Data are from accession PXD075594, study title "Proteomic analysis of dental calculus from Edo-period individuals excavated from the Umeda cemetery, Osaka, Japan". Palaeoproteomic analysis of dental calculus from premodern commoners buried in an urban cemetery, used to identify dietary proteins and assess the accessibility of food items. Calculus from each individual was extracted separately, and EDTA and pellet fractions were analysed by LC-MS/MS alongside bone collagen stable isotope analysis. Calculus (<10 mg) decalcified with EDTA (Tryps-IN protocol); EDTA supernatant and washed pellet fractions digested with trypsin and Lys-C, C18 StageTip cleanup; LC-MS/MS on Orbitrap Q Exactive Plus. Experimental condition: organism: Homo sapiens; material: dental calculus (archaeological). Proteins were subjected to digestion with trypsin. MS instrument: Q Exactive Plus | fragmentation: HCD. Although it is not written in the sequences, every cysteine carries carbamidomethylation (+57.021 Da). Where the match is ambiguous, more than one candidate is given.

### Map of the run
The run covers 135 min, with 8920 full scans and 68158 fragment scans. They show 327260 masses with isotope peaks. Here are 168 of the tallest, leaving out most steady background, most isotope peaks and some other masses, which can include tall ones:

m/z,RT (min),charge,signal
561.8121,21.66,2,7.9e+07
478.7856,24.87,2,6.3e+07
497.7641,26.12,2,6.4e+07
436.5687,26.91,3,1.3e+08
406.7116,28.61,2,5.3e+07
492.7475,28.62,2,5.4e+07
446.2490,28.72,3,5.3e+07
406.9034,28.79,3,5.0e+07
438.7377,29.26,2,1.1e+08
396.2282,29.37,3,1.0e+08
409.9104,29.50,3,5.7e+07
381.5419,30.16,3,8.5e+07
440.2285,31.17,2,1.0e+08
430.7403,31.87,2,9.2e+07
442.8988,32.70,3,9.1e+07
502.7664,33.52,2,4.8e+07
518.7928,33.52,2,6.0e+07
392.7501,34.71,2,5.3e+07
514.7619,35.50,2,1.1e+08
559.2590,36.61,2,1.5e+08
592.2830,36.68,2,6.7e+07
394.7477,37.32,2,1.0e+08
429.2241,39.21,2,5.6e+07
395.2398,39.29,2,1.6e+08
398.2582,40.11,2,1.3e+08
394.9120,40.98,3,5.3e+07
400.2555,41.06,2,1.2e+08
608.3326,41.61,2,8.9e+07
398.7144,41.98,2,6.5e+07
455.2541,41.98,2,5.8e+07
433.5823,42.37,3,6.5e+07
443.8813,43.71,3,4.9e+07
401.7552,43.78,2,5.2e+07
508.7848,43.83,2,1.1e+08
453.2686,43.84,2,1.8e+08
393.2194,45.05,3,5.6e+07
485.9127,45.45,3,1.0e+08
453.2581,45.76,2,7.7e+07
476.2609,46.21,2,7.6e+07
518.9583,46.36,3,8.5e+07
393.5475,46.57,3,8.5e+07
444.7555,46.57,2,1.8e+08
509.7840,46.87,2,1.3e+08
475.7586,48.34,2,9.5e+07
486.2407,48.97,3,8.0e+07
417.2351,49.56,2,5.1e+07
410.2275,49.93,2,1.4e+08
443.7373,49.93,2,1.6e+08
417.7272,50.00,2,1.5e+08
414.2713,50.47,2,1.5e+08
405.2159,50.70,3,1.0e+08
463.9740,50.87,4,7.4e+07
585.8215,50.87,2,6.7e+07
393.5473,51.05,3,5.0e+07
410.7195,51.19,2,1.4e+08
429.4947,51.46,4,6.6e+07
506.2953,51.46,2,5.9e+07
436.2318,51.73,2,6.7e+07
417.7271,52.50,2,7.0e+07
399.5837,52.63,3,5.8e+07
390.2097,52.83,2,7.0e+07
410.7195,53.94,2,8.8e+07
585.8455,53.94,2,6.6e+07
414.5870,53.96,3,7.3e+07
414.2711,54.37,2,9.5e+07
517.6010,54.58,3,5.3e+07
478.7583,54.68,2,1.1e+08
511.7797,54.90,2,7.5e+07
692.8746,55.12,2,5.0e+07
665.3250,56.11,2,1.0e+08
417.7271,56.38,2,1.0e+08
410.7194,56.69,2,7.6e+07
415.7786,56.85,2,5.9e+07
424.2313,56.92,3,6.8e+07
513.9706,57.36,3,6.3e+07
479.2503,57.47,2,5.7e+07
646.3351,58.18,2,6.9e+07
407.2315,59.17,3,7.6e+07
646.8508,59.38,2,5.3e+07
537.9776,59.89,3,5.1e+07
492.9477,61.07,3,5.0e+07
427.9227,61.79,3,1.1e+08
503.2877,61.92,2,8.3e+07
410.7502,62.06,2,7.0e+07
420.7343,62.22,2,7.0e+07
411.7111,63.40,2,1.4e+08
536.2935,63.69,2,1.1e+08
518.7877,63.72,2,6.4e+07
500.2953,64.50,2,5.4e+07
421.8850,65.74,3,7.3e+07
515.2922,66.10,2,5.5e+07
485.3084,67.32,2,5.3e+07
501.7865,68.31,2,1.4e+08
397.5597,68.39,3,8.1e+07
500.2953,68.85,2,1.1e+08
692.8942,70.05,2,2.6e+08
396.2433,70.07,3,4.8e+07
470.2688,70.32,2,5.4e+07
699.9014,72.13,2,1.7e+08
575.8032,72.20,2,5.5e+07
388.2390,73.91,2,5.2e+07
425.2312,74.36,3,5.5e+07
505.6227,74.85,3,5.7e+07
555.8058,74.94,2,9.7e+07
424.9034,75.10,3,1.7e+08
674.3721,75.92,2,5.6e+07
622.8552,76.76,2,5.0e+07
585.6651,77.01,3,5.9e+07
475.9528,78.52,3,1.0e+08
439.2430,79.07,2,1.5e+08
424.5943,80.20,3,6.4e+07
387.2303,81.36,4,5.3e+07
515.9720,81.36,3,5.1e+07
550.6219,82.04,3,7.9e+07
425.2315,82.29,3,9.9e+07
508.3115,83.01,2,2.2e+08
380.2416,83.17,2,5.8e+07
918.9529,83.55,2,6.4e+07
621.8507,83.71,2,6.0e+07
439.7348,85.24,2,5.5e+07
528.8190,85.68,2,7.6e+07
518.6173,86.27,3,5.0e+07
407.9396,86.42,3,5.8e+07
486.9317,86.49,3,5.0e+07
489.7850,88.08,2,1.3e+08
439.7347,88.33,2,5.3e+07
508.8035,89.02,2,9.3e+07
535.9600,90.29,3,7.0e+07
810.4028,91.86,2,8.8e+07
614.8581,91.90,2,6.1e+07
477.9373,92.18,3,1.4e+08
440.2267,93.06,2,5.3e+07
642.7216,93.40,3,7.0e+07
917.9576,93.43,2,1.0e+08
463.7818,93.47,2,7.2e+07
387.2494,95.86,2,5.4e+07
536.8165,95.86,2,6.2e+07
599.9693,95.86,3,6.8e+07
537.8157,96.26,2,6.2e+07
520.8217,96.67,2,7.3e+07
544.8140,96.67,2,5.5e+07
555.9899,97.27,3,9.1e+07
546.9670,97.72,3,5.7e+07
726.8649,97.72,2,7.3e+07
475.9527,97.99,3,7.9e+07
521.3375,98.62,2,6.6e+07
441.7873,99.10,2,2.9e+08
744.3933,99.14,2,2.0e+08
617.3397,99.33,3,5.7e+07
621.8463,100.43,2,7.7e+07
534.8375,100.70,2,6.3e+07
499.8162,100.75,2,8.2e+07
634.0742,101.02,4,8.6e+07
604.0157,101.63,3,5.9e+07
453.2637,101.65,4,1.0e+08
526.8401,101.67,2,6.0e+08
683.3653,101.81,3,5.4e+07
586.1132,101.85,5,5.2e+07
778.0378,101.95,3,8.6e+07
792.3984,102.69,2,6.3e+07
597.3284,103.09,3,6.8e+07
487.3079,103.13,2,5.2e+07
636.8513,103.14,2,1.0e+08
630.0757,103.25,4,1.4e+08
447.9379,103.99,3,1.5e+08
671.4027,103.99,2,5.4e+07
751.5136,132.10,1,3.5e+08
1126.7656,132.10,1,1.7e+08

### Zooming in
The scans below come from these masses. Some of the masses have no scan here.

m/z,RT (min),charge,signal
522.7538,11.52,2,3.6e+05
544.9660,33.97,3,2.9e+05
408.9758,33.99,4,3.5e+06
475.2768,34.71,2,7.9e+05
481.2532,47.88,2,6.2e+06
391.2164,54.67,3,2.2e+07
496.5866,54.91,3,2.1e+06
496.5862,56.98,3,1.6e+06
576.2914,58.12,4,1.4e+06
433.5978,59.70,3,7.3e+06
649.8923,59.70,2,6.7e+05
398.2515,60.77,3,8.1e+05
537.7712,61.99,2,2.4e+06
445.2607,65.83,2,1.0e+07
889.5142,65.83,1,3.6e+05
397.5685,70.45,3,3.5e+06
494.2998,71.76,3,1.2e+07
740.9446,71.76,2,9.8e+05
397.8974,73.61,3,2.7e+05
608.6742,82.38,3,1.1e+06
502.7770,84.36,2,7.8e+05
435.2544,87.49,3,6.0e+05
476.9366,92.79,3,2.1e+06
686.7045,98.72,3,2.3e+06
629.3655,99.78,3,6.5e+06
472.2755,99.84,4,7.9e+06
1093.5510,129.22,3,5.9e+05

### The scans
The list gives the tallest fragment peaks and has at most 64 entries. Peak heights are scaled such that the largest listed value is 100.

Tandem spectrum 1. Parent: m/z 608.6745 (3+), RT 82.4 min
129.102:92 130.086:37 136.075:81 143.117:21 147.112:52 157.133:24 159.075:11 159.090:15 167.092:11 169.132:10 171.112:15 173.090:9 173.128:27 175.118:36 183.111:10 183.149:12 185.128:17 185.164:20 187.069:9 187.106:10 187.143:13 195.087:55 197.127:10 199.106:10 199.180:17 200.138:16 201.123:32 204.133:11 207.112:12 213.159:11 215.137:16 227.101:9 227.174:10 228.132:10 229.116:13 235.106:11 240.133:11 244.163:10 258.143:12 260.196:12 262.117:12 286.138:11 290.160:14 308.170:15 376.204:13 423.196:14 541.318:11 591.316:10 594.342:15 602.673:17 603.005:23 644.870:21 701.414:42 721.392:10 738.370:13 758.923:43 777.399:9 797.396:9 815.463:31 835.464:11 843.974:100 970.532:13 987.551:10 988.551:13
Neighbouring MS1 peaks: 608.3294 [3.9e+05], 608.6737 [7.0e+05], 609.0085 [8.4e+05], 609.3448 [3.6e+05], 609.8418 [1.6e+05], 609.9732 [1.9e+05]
Annotation:
175.118,y1
594.342,y12 2+
644.870,y13 2+
701.414,y14 2+
758.923,y15 2+
815.463,y16 2+
843.974,y17 2+
195.087,b2
308.170,b3
423.196,b4
738.370,b7
541.318,y5-NH3
970.532,y10-NH3
835.464,y17-NH3 2+
290.160,b3-H2O
167.092,a2
602.673,precursor-H2O 3+
228.132,int. GIG
240.133,int. VTG-H2O
258.143,int. VTG
286.138,int. GID
603.005,precursor-H2O 3+ M+1
Candidate peptides: {"HGIDLTTVTGTGIGGRIR": "99%"}

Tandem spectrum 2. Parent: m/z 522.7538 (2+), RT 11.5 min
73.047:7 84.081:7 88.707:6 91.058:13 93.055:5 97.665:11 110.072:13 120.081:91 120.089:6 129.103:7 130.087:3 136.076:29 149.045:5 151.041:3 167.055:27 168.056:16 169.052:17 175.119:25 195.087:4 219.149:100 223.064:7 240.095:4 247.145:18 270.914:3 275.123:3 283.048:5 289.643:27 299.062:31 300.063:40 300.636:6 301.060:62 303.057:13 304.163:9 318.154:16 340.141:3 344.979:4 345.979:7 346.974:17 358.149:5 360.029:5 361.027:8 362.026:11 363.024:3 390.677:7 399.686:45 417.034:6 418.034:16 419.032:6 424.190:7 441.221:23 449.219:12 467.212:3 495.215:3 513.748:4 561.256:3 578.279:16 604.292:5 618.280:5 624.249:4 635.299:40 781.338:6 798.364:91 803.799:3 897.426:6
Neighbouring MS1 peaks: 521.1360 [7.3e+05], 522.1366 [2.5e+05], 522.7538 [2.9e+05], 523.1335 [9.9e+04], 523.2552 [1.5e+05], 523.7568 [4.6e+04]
Annotation:
175.119,y1
304.163,y2
441.221,y3
578.279,y4
289.643,y4 2+
635.299,y5
318.154,y5 2+
798.364,y6
399.686,y6 2+
897.426,y7
449.219,y7 2+
247.145,b2
604.292,b5
424.190,y3-NH3
561.256,y4-NH3
618.280,y5-NH3
781.338,y6-NH3
390.677,y6-H2O 2+
219.149,a2
513.748,precursor-H2O 2+
195.087,int. GH
275.123,int. HH
358.149,int. YGH
110.072,Imm-H
120.081,Imm-F
136.076,Imm-Y
Candidate peptides: {"FVYGHHER": "99%"}

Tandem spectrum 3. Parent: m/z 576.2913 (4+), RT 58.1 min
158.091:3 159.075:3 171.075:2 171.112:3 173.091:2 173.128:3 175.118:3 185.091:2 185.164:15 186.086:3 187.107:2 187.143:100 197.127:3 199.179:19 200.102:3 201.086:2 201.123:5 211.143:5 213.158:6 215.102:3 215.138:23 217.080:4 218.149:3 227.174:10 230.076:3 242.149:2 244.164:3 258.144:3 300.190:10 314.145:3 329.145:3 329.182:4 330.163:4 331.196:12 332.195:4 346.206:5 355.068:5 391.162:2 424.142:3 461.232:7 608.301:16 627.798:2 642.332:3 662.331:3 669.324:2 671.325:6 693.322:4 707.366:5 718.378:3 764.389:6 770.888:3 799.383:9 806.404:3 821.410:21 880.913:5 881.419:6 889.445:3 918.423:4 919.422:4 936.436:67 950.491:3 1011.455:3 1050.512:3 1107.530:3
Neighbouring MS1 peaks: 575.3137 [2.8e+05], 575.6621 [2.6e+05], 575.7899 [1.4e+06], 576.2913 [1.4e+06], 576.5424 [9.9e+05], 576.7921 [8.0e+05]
Annotation:
331.196,y3
718.378,y7
1050.512,y11
1107.530,y12
671.325,y14 2+
799.383,y18 2+
880.913,y19 2+
227.174,b2
215.102,y4-NH3 2+
662.331,y14-H2O 2+
199.179,a2
881.419,y19 2+ M+1
Candidate peptides: {"IIVDTYGGAAPHGGGAFSGKDPSK": "90%"}

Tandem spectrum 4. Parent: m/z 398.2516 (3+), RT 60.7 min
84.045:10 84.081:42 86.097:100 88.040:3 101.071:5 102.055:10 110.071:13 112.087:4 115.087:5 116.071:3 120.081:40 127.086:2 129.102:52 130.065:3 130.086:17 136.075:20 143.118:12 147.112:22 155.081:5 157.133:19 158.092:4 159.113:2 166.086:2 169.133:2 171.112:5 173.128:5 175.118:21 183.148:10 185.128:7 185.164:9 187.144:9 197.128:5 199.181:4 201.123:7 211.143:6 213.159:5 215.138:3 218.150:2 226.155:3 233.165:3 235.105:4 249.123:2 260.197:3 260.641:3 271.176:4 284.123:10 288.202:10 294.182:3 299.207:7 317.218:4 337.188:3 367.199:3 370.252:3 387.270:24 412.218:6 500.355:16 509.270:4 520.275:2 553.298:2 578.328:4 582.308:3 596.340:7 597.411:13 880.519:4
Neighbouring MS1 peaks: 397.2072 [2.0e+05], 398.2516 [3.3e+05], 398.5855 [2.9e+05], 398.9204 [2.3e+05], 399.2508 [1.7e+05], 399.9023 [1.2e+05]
Annotation:
175.118,y1
288.202,y2
387.270,y3
500.355,y4
597.411,y5
299.207,y5 2+
880.519,y8
185.128,b2
596.340,b6
158.092,y1-NH3
271.176,y2-NH3
197.128,b4-NH3 2+
578.328,b6-H2O
157.133,a2
284.123,int. PGQ(deam)
412.218,int. KPGQ(deam)
84.081,Imm-K-NH3
86.097,Imm-L/I
112.087,Imm-R-NH3
Candidate peptides: {"ALKPGQ(deam)PLVIR": "95%"}

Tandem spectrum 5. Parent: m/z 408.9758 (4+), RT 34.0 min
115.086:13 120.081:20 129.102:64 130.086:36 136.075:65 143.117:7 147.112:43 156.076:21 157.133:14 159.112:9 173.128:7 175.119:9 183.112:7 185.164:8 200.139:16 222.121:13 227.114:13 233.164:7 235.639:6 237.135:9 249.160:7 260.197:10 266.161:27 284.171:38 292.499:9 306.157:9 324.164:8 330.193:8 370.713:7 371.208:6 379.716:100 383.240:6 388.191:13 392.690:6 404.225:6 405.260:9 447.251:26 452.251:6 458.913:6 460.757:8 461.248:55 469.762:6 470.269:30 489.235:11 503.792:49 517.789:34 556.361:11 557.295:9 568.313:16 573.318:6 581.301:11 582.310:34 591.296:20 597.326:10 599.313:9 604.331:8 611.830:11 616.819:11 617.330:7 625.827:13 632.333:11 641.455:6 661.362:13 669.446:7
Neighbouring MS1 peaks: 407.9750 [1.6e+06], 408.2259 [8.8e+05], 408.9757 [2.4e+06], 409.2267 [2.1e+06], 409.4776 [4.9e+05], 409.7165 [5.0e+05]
Annotation:
147.112,y1
284.171,y2
383.240,y3
470.269,y4
235.639,y4 2+
599.313,y5
388.191,b4
489.235,b5
379.716,b7 2+
461.248,b8 2+
517.789,b9 2+
582.310,b10 2+
625.827,b11 2+
129.102,y1-H2O
130.086,y1-NH3
266.161,y2-H2O
581.301,y5-H2O
227.114,b2-NH3
370.713,b7-H2O 2+
616.819,b11-H2O 2+
237.135,int. VH
306.157,int. SVH-H2O
324.164,int. SVH
136.075,Imm-Y
Candidate peptides: {"SRSGTIRYIESVHK": "99%"}

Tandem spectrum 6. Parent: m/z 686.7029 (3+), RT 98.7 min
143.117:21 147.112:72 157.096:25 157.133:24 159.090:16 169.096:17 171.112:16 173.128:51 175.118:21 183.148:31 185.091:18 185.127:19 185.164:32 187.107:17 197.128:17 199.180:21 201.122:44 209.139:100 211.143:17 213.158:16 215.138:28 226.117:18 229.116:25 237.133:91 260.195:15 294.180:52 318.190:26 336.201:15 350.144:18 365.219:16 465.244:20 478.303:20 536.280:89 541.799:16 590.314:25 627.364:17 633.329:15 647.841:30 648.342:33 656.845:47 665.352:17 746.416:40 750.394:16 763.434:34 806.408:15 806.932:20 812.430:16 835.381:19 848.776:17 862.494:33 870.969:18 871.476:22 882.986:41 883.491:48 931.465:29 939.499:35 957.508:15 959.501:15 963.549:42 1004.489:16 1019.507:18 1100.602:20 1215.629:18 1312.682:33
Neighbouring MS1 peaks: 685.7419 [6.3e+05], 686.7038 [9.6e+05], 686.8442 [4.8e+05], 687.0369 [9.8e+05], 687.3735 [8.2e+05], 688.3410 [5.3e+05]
Annotation:
147.112,y1
294.180,y2
365.219,y3
478.303,y4
763.434,y7
862.494,y8
963.549,y9
1100.602,y10
1215.629,y11
1312.682,y12
656.845,y12 2+
237.133,b2
336.201,b3
465.244,b4
536.280,b5
633.329,b6
746.416,b7
648.342,b12 2+
541.799,y10-H2O 2+
647.841,y12-H2O 2+
318.190,b3-H2O
209.139,a2
143.117,int. GL-CO
157.096,int. VG
157.133,int. LA-CO
169.096,int. AP
171.112,int. GL
173.128,int. TV-CO
183.148,int. PI-CO
185.127,int. LA
201.122,int. TV
211.143,int. PI
229.116,int. VE
350.144,int. PDH
Candidate peptides: {"HVVEAPIPDHTVGLDLAFK": "99%"}

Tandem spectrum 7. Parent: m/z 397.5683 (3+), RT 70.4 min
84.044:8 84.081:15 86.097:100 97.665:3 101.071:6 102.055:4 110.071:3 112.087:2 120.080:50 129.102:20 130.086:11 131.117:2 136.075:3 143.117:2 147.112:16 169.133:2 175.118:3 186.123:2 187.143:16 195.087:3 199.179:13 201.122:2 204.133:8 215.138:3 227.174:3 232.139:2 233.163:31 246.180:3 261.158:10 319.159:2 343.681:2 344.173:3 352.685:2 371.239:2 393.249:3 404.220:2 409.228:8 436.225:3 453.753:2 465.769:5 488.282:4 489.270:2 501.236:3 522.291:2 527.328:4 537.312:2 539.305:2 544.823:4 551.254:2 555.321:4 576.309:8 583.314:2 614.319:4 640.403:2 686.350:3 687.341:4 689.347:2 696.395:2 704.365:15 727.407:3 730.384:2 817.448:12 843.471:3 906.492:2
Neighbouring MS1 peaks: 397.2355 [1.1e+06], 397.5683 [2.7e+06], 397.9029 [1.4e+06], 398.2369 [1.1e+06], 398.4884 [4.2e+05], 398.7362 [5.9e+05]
Annotation:
147.112,y1
204.133,y2
319.159,y3
576.309,y5
704.365,y6
352.685,y6 2+
817.448,y7
409.228,y7 2+
465.769,y8 2+
539.305,y9 2+
261.158,b2
129.102,y1-H2O
130.086,y1-NH3
186.123,y2-H2O
686.350,y6-H2O
687.341,y6-NH3
343.681,y6-H2O 2+
344.173,y6-NH3 2+
233.163,a2
199.179,int. LL-CO
227.174,int. LL
501.236,int. QTRN(deam)
84.044,Imm-Q-NH3
84.081,Imm-K-NH3
86.097,Imm-L/I
101.071,Imm-Q
112.087,Imm-R-NH3
120.080,Imm-F
Candidate peptides: {"LFLLQTRN(deam)GK": "99%"}

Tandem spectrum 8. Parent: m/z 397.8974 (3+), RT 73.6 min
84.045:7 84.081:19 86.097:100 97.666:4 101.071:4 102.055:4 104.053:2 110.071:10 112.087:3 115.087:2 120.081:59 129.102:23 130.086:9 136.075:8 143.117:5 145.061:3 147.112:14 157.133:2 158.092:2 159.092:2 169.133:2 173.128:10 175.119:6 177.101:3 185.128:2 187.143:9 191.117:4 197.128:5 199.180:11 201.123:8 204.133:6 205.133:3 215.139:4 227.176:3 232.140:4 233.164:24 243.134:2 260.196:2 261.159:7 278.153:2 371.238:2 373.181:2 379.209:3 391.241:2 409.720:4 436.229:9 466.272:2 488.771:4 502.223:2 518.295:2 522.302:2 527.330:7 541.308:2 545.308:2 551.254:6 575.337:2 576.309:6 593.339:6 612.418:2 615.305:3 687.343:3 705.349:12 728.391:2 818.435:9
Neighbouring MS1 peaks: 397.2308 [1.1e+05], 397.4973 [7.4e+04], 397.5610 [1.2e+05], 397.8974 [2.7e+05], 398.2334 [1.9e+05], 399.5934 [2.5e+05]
Relative to scan 7, this peptide measures about 0.99 Da heavier. Shared peaks include that scan's b2, y1, y2 and y5. Moved by the same mass, divided by the ion's charge: that scan's y6 to 705.349, y7 to 818.435, y7 2+ to 409.720.
Annotation:
147.112,y1
204.133,y2
576.309,y5
705.349,y6
818.435,y7
409.720,y7 2+
261.159,b2
129.102,y1-H2O
130.086,y1-NH3
687.343,y6-H2O
233.164,a2
199.180,int. LL-CO
215.139,int. LQ(deam)-CO
227.176,int. LL
243.134,int. LQ(deam)
373.181,int. TRN(deam)
502.223,int. Q(deam)TRN(deam)
84.081,Imm-K-NH3
86.097,Imm-L/I
112.087,Imm-R-NH3
120.081,Imm-F
Candidate peptides: {"LFLLQ(deam)TRN(deam)GK": "99%"}

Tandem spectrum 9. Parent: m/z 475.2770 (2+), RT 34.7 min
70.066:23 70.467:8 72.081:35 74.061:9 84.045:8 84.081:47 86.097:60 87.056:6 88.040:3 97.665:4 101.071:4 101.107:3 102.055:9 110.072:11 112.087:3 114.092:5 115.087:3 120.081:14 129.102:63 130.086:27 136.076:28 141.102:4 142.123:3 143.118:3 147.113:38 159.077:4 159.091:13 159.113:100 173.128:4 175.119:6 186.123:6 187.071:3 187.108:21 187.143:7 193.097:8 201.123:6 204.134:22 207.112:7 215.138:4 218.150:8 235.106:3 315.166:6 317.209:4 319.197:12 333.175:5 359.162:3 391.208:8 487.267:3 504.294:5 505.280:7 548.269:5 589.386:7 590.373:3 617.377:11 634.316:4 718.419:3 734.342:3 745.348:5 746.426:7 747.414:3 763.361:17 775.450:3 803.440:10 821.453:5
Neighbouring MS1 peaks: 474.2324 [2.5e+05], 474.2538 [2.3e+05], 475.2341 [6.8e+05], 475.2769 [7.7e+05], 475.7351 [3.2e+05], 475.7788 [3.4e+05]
Annotation:
147.113,y1
204.134,y2
333.175,y3
391.208,b3
504.294,b4
617.377,b5
803.440,b7
129.102,y1-H2O
130.086,y1-NH3
186.123,y2-H2O
187.108,y2-NH3
315.166,y3-H2O
487.267,b4-NH3
589.386,a5
775.450,a7
84.045,Imm-E-H2O
84.081,Imm-K-NH3
86.097,Imm-L/I
101.107,Imm-K
102.055,Imm-E
112.087,Imm-R-NH3
120.081,Imm-F
Candidate peptides: {"FRSLIEGK": "80%", "something else": "20%"}

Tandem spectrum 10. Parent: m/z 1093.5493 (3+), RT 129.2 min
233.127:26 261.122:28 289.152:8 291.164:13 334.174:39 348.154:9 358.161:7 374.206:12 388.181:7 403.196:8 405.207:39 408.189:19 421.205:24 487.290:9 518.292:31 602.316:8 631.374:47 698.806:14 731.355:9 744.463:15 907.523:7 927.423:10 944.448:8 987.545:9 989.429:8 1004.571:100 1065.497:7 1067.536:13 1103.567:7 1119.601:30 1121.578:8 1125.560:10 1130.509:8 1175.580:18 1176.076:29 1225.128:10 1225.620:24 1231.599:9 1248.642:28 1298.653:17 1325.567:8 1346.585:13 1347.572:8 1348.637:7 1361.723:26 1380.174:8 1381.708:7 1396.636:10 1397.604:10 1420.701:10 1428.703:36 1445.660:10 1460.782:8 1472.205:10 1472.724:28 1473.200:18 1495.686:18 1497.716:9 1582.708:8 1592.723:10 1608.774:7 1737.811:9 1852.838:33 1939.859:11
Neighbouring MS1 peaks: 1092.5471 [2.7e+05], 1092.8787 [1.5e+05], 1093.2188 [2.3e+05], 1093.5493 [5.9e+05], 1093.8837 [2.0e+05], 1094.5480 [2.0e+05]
Annotation:
291.164,y3
405.207,y4
518.292,y5
631.374,y6
744.463,y7
907.523,y8
1004.571,y9
1119.601,y10
1248.642,y11
1361.723,y12
1460.782,y13
1067.536,y19 2+
1175.580,y21 2+
1225.128,y22 2+
1298.653,y23 2+
1428.703,y25 2+
1472.205,y26 2+
334.174,b3
421.205,b4
1380.174,b24 2+
388.181,y4-NH3
987.545,y9-NH3
1231.599,y11-NH3
403.196,b4-H2O
233.127,int. PY-CO
261.122,int. PY
348.154,int. SPY
358.161,int. LED
374.206,int. PYI
408.189,int. PYF
487.290,int. PYIL
1176.076,y21 2+ M+1
1225.620,y22 2+ M+1
Candidate peptides: {"GYLSPYFVTDADRMEAVLEDPYILINSGK at M+2": "99%"}

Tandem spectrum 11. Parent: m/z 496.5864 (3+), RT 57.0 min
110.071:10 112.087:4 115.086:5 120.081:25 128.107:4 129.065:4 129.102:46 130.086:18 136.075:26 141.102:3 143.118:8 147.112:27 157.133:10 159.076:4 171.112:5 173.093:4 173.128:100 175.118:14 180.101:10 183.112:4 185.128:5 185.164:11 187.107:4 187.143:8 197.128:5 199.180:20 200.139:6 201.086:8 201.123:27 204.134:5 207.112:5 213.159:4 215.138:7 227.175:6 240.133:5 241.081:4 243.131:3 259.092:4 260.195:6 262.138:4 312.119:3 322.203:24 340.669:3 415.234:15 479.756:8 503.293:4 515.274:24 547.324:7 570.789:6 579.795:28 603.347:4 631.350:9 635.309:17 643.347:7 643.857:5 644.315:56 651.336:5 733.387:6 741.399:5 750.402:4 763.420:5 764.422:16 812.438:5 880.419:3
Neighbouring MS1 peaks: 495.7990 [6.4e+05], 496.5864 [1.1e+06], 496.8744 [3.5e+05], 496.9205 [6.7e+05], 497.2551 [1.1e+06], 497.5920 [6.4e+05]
Annotation:
175.118,y1
322.203,y5 2+
415.234,y7 2+
479.756,y8 2+
515.274,y9 2+
579.795,y10 2+
644.315,y11 2+
201.123,b2
741.399,y6-NH3
812.438,y7-NH3
570.789,y10-H2O 2+
635.309,y11-H2O 2+
183.112,b2-H2O
173.128,a2
173.093,int. EA-CO
201.086,int. EA
241.081,int. EE-H2O
259.092,int. EE
112.087,Imm-R-NH3
Candidate peptides: {"SLEEAEAN(deam)LQRAR": "90%", "SLEEAEANLQ(deam)RAR": "10%"}

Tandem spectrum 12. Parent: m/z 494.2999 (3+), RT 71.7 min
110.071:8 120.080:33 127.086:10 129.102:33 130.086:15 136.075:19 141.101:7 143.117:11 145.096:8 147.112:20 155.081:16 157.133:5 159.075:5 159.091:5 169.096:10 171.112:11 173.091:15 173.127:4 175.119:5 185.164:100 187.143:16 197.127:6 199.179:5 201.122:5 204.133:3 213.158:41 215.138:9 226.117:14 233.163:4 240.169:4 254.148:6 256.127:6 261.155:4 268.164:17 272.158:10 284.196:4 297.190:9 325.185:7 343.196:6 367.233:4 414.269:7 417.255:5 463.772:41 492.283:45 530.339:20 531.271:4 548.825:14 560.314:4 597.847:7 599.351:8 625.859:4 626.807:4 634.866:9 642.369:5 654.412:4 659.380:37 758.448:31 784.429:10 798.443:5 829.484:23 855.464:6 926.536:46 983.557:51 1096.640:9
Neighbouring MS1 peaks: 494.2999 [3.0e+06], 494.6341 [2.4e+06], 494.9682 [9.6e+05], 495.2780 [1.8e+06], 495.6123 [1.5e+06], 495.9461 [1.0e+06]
Annotation:
147.112,y1
204.133,y2
261.155,y3
417.255,y4
530.339,y5
659.380,y6
758.448,y7
829.484,y8
926.536,y9
463.772,y9 2+
983.557,y10
492.283,y10 2+
1096.640,y11
548.825,y11 2+
599.351,y12 2+
634.866,y13 2+
213.158,b2
284.196,b3
129.102,y1-H2O
130.086,y1-NH3
625.859,y13-H2O 2+
367.233,b4-H2O
185.164,a2
127.086,int. GP-CO
141.101,int. PA-CO
143.117,int. VA-CO
145.096,int. AT-CO
155.081,int. GP
169.096,int. PA
171.112,int. VA
173.091,int. AT
187.143,int. TL-CO
197.127,int. TL-H2O
215.138,int. TL
226.117,int. GPA
254.148,int. VAT-H2O
268.164,int. LGP
272.158,int. VAT
325.185,int. GPAV
343.196,int. ATLG
Candidate peptides: {"IVATLGPAVEIRGGK": "99%"}

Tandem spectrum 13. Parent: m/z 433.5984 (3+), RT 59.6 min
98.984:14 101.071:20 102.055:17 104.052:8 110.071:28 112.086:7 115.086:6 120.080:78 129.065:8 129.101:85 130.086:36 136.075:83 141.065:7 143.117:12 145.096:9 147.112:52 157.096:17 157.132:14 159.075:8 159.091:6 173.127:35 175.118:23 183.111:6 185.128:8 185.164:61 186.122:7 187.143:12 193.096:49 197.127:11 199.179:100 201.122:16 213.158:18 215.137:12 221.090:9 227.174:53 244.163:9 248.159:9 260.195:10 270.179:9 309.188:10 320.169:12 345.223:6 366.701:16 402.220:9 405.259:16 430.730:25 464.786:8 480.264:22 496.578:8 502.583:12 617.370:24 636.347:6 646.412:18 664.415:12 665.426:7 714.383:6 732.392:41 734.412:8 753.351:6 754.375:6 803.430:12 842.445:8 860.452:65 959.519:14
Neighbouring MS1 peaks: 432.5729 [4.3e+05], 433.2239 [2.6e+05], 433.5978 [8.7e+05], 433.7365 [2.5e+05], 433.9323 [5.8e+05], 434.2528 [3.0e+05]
Annotation:
147.112,y1
248.159,y2
617.370,y6
309.188,y6 2+
732.392,y7
366.701,y7 2+
803.430,y8
402.220,y8 2+
860.452,y9
430.730,y9 2+
959.519,y10
480.264,y10 2+
227.174,b2
129.101,y1-H2O
130.086,y1-NH3
714.383,y7-H2O
842.445,y9-H2O
199.179,a2
270.179,int. IVG
112.086,Imm-R-NH3
Candidate peptides: {"ILIVGAN(deam)GRVGTK": "99%"}

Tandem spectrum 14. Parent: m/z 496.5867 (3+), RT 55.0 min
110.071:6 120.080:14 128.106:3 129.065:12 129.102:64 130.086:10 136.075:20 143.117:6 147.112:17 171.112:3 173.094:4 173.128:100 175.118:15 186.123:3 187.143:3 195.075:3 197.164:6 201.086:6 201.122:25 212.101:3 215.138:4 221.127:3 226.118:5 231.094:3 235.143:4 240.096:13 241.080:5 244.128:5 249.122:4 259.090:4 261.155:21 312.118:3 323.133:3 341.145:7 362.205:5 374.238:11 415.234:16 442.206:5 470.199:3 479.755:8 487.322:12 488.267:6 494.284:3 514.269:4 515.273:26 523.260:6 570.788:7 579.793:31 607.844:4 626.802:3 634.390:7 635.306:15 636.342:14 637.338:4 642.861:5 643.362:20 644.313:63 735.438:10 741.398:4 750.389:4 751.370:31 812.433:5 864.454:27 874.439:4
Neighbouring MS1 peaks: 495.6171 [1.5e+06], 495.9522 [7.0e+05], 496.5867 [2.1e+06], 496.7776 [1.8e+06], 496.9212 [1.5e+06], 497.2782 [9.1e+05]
The same precursor as scan 11, but 2 min earlier. A modification may sit on another residue here, which would move the fragments between the two sites. Recurring here: scan 11's b2, y1, y7 2+, y8 2+, y9 2+, y10 2+ and y11 2+.
Annotation:
175.118,y1
415.234,y7 2+
479.755,y8 2+
515.273,y9 2+
579.793,y10 2+
644.313,y11 2+
201.122,b2
514.269,y4-NH3
741.398,y6-NH3
812.433,y7-NH3
570.788,y10-H2O 2+
635.306,y11-H2O 2+
173.128,a2
201.086,int. EA
241.080,int. EE-H2O
259.090,int. EE
Candidate peptides: {"SLEEAEANLQ(deam)RAR": "80%", "SLEEAEAN(deam)LQRAR": "10%"}

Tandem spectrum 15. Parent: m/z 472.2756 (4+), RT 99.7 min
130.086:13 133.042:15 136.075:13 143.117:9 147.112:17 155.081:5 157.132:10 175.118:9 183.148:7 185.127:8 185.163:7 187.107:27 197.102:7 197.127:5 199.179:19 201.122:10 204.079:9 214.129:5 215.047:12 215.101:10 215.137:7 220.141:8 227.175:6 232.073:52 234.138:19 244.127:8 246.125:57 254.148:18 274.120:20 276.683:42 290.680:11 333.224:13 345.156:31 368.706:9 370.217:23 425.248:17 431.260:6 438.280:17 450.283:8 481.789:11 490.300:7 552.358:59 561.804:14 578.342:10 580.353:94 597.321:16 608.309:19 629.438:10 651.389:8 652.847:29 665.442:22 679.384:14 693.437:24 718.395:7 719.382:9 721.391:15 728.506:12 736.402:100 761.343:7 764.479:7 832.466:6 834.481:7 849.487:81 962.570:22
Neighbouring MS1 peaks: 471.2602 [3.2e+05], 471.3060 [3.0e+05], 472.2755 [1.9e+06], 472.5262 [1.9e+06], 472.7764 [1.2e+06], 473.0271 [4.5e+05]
Annotation:
147.112,y1
450.283,y3
578.342,y4
679.384,y5
736.402,y6
368.706,y6 2+
849.487,y7
425.248,y7 2+
962.570,y8
481.789,y8 2+
561.804,y9 2+
597.321,y10 2+
214.129,b2
370.217,b4
234.138,b5 2+
580.353,b6
290.680,b6 2+
693.437,b7
764.479,b8
130.086,y1-NH3
718.395,y6-H2O
719.382,y6-NH3
832.466,y7-NH3
197.102,b2-NH3
552.358,a6
665.442,a7
155.081,int. GP
157.132,int. LA-CO
185.127,int. LA
199.179,int. LL-CO
204.079,int. AC-CO
227.175,int. LL
232.073,int. AC
246.125,int. CI-CO
254.148,int. VGP
274.120,int. CI
345.156,int. LAC
133.042,Imm-C(cam)
Candidate peptides: {"GRVGPLLACIIGTQFRK": "99%"}

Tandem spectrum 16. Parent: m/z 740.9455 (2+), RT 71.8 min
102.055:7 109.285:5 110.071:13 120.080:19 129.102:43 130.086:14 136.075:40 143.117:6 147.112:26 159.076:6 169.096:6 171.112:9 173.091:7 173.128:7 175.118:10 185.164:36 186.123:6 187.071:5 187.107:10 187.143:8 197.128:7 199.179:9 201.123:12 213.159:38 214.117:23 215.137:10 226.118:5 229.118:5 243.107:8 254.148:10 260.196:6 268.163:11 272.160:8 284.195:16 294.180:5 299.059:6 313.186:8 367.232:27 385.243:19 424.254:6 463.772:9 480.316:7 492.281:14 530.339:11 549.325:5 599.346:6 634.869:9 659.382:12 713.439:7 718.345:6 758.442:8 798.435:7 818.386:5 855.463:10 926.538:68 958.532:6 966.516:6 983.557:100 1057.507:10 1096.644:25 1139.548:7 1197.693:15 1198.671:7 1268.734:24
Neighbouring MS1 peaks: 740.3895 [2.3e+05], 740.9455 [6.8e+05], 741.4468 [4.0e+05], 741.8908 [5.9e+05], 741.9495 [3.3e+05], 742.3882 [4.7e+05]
Same neutral mass as scan 12, in a different charge state and at about the same time. Shared peaks include scan 12's y7, y9, y9 2+, y10, y10 2+, y11, y12 2+ and y13 2+.
Annotation:
147.112,y1
530.339,y5
659.382,y6
758.442,y7
926.538,y9
463.772,y9 2+
983.557,y10
492.281,y10 2+
1096.644,y11
1197.693,y12
599.346,y12 2+
1268.734,y13
634.869,y13 2+
213.159,b2
284.195,b3
385.243,b4
129.102,y1-H2O
130.086,y1-NH3
186.123,y2-H2O
187.107,y2-NH3
367.232,b4-H2O
480.316,b5-H2O
185.164,a2
143.117,int. VA-CO
169.096,int. PA
171.112,int. VA
173.091,int. AT
187.143,int. TL-CO
197.128,int. TL-H2O
201.123,int. VE-CO
215.137,int. TL
226.118,int. GPA
229.118,int. VE
254.148,int. VAT-H2O
268.163,int. LGP
272.160,int. VAT
102.055,Imm-E
Candidate peptides: {"IVATLGPAVEIRGGK": "99%"}

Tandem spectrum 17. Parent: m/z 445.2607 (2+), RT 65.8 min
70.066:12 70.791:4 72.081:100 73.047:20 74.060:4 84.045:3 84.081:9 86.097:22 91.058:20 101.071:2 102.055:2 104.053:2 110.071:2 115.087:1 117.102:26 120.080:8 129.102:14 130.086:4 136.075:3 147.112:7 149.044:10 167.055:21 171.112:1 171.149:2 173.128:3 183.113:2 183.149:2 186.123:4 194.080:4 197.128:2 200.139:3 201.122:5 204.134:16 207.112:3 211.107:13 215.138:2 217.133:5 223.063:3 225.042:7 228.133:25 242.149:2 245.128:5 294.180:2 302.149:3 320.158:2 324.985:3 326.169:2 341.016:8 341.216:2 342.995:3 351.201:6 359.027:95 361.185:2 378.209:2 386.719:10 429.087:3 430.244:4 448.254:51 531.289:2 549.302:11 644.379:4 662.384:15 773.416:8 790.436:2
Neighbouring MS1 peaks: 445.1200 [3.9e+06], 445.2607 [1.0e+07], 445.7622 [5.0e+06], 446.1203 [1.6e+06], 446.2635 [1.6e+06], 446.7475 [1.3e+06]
Annotation:
147.112,y1
204.134,y2
351.201,y3
448.254,y4
549.302,y5
662.384,y6
790.436,y7
228.133,b2
341.216,b3
129.102,y1-H2O
130.086,y1-NH3
186.123,y2-H2O
430.244,y4-H2O
531.289,y5-H2O
644.379,y6-H2O
773.416,y7-NH3
386.719,y7-H2O 2+
211.107,b2-NH3
200.139,a2
197.128,int. LT-H2O
215.138,int. LT
217.133,int. PF-CO
242.149,int. QL
245.128,int. PF
302.149,int. PFG
70.066,Imm-P
72.081,Imm-V
74.060,Imm-T
84.045,Imm-Q-NH3
84.081,Imm-K-NH3
86.097,Imm-L/I
101.071,Imm-Q
120.080,Imm-F
Candidate peptides: {"VQLTPFGK": "99%"}

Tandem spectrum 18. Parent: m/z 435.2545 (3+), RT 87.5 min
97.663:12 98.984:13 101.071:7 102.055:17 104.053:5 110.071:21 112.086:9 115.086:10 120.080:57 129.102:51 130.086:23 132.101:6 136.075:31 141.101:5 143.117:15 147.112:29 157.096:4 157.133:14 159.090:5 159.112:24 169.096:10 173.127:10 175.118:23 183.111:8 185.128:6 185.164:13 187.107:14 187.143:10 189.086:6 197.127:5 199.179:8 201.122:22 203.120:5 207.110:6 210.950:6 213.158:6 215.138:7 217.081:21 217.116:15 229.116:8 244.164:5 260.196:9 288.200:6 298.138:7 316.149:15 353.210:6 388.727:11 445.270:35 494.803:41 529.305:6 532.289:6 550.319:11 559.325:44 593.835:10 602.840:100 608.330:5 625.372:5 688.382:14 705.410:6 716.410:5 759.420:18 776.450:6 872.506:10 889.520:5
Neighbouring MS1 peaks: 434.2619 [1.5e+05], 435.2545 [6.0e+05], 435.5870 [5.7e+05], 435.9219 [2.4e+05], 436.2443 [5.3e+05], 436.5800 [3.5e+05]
Annotation:
175.118,y1
705.410,y6
353.210,y6 2+
776.450,y7
388.727,y7 2+
445.270,y8 2+
494.803,y9 2+
559.325,y10 2+
602.840,y11 2+
187.107,b2
316.149,b3
688.382,y6-NH3
759.420,y7-NH3
872.506,y8-NH3
550.319,y10-H2O 2+
593.835,y11-H2O 2+
169.096,b2-H2O
298.138,b3-H2O
159.112,a2
157.133,int. LA-CO
185.128,int. LA
185.164,int. VL-CO
189.086,int. SE-CO
201.122,int. EV-CO
213.158,int. VL
217.081,int. SE
229.116,int. EV
102.055,Imm-E
112.086,Imm-R-NH3
120.080,Imm-F
Candidate peptides: {"VSEVLAGFRLGR": "99%"}

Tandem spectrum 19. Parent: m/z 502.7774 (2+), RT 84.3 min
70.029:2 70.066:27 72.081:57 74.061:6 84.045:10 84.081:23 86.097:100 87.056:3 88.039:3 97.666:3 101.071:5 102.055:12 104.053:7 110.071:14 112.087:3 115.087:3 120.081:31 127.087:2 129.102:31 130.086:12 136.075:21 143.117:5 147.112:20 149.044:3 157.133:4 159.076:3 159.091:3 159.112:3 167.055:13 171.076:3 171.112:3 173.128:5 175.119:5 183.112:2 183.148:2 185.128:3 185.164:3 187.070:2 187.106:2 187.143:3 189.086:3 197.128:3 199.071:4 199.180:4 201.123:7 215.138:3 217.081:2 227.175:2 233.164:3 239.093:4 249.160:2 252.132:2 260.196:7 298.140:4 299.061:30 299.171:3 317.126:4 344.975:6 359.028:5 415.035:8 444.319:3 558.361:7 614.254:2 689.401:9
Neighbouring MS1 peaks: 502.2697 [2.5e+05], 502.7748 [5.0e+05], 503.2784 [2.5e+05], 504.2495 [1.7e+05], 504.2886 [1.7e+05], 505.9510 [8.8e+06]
Annotation:
147.112,y1
260.196,y2
444.319,y4
558.361,y5
689.401,y6
217.081,b2
129.102,y1-H2O
130.086,y1-NH3
199.071,b2-H2O
298.140,b3-H2O
614.254,b6-H2O
102.055,a1
189.086,a2
157.133,int. AL-CO
159.112,int. SV-CO
185.128,int. AL
187.106,int. SV
199.180,int. LL-CO
227.175,int. LL
299.171,int. NAL
317.126,int. MNA
72.081,Imm-V
84.045,Imm-E-H2O
84.081,Imm-K-NH3
86.097,Imm-L/I
87.056,Imm-N
104.053,Imm-M
Candidate peptides: {"ESVMNALLK": "90%"}

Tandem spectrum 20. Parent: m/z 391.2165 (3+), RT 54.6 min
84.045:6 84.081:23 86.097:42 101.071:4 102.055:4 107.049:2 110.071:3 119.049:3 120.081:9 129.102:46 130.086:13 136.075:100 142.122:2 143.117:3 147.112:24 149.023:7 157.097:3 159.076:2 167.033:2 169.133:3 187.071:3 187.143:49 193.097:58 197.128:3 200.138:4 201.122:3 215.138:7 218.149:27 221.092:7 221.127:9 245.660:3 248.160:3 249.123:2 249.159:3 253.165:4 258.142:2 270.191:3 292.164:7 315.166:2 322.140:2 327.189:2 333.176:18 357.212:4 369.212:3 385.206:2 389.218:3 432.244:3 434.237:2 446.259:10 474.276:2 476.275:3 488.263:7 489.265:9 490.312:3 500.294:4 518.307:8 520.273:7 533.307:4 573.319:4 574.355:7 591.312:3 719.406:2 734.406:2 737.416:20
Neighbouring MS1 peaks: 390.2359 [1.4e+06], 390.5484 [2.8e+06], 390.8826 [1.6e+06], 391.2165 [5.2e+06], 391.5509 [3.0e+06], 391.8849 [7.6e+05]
Annotation:
147.112,y1
333.176,y3
432.244,y4
489.265,y5
270.191,b2
518.307,b4
129.102,y1-H2O
130.086,y1-NH3
258.142,y2-H2O
315.166,y3-H2O
253.165,b2-NH3
500.294,b4-H2O
490.312,a4
322.140,int. TYG
84.045,Imm-E-H2O
84.081,Imm-K-NH3
86.097,Imm-L/I
102.055,Imm-E
120.081,Imm-F
136.075,Imm-Y
Candidate peptides: {"LRFTYGVGEK at M+2": "99%"}

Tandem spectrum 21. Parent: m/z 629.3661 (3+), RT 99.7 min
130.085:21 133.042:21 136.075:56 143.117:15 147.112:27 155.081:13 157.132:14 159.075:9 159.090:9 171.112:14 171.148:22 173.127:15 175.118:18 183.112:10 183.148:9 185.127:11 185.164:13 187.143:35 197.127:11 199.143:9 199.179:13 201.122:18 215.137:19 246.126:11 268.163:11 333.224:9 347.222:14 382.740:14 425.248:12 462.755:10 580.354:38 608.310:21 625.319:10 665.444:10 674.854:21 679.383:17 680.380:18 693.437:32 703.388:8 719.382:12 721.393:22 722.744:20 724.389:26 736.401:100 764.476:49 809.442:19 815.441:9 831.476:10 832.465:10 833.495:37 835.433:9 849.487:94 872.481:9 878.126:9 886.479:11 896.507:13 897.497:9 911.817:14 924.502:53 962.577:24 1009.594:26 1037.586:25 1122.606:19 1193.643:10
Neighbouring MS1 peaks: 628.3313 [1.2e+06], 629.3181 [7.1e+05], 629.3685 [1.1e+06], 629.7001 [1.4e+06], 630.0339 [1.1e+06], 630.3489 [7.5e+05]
The same neutral mass as scan 15, in a different charge state and at about the same time. Shared peaks include scan 15's b7, b8, y1, y5, y6, y7, y7 2+ and y8.
Annotation:
147.112,y1
679.383,y5
736.401,y6
849.487,y7
425.248,y7 2+
962.577,y8
1122.606,y9
1193.643,y10
580.354,b6
693.437,b7
347.222,b7 2+
764.476,b8
382.740,b8 2+
924.502,b9
462.755,b9 2+
1037.586,b10
130.085,y1-NH3
719.382,y6-NH3
831.476,y7-H2O
832.465,y7-NH3
665.444,a7
896.507,a9
1009.594,a10
143.117,int. IG-CO
155.081,int. GP
157.132,int. LA-CO
159.075,int. GT
171.112,int. IG
185.127,int. LA
268.163,int. GPL
133.042,Imm-C(cam)
Candidate peptides: {"GRVGPLLACIIGTQFRK": "99%"}

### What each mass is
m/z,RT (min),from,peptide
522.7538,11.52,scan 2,FVYGHHER
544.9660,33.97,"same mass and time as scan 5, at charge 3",SRSGTIRYIESVHK
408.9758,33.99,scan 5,SRSGTIRYIESVHK
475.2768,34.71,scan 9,FRSLIEGK (uncertain)
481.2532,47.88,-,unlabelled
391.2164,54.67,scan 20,LRFTYGVGEK at M+2
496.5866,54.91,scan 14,SLEEAEANLQ(deam)RAR (site uncertain)
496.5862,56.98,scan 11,SLEEAEAN(deam)LQRAR (site uncertain)
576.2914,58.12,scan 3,IIVDTYGGAAPHGGGAFSGKDPSK
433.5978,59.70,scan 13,ILIVGAN(deam)GRVGTK
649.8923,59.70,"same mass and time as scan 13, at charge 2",ILIVGAN(deam)GRVGTK
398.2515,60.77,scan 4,ALKPGQ(deam)PLVIR
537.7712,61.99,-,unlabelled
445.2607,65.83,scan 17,VQLTPFGK
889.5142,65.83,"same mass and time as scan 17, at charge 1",VQLTPFGK
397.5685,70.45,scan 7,LFLLQTRN(deam)GK
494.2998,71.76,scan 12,IVATLGPAVEIRGGK
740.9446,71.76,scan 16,IVATLGPAVEIRGGK
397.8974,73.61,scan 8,LFLLQ(deam)TRN(deam)GK
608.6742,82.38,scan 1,HGIDLTTVTGTGIGGRIR
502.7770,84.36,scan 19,ESVMNALLK
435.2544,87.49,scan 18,VSEVLAGFRLGR
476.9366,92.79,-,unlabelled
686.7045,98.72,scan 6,HVVEAPIPDHTVGLDLAFK
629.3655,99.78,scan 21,GRVGPLLACIIGTQFRK
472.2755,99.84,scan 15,GRVGPLLACIIGTQFRK
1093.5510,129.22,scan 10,GYLSPYFVTDADRMEAVLEDPYILINSGK at M+2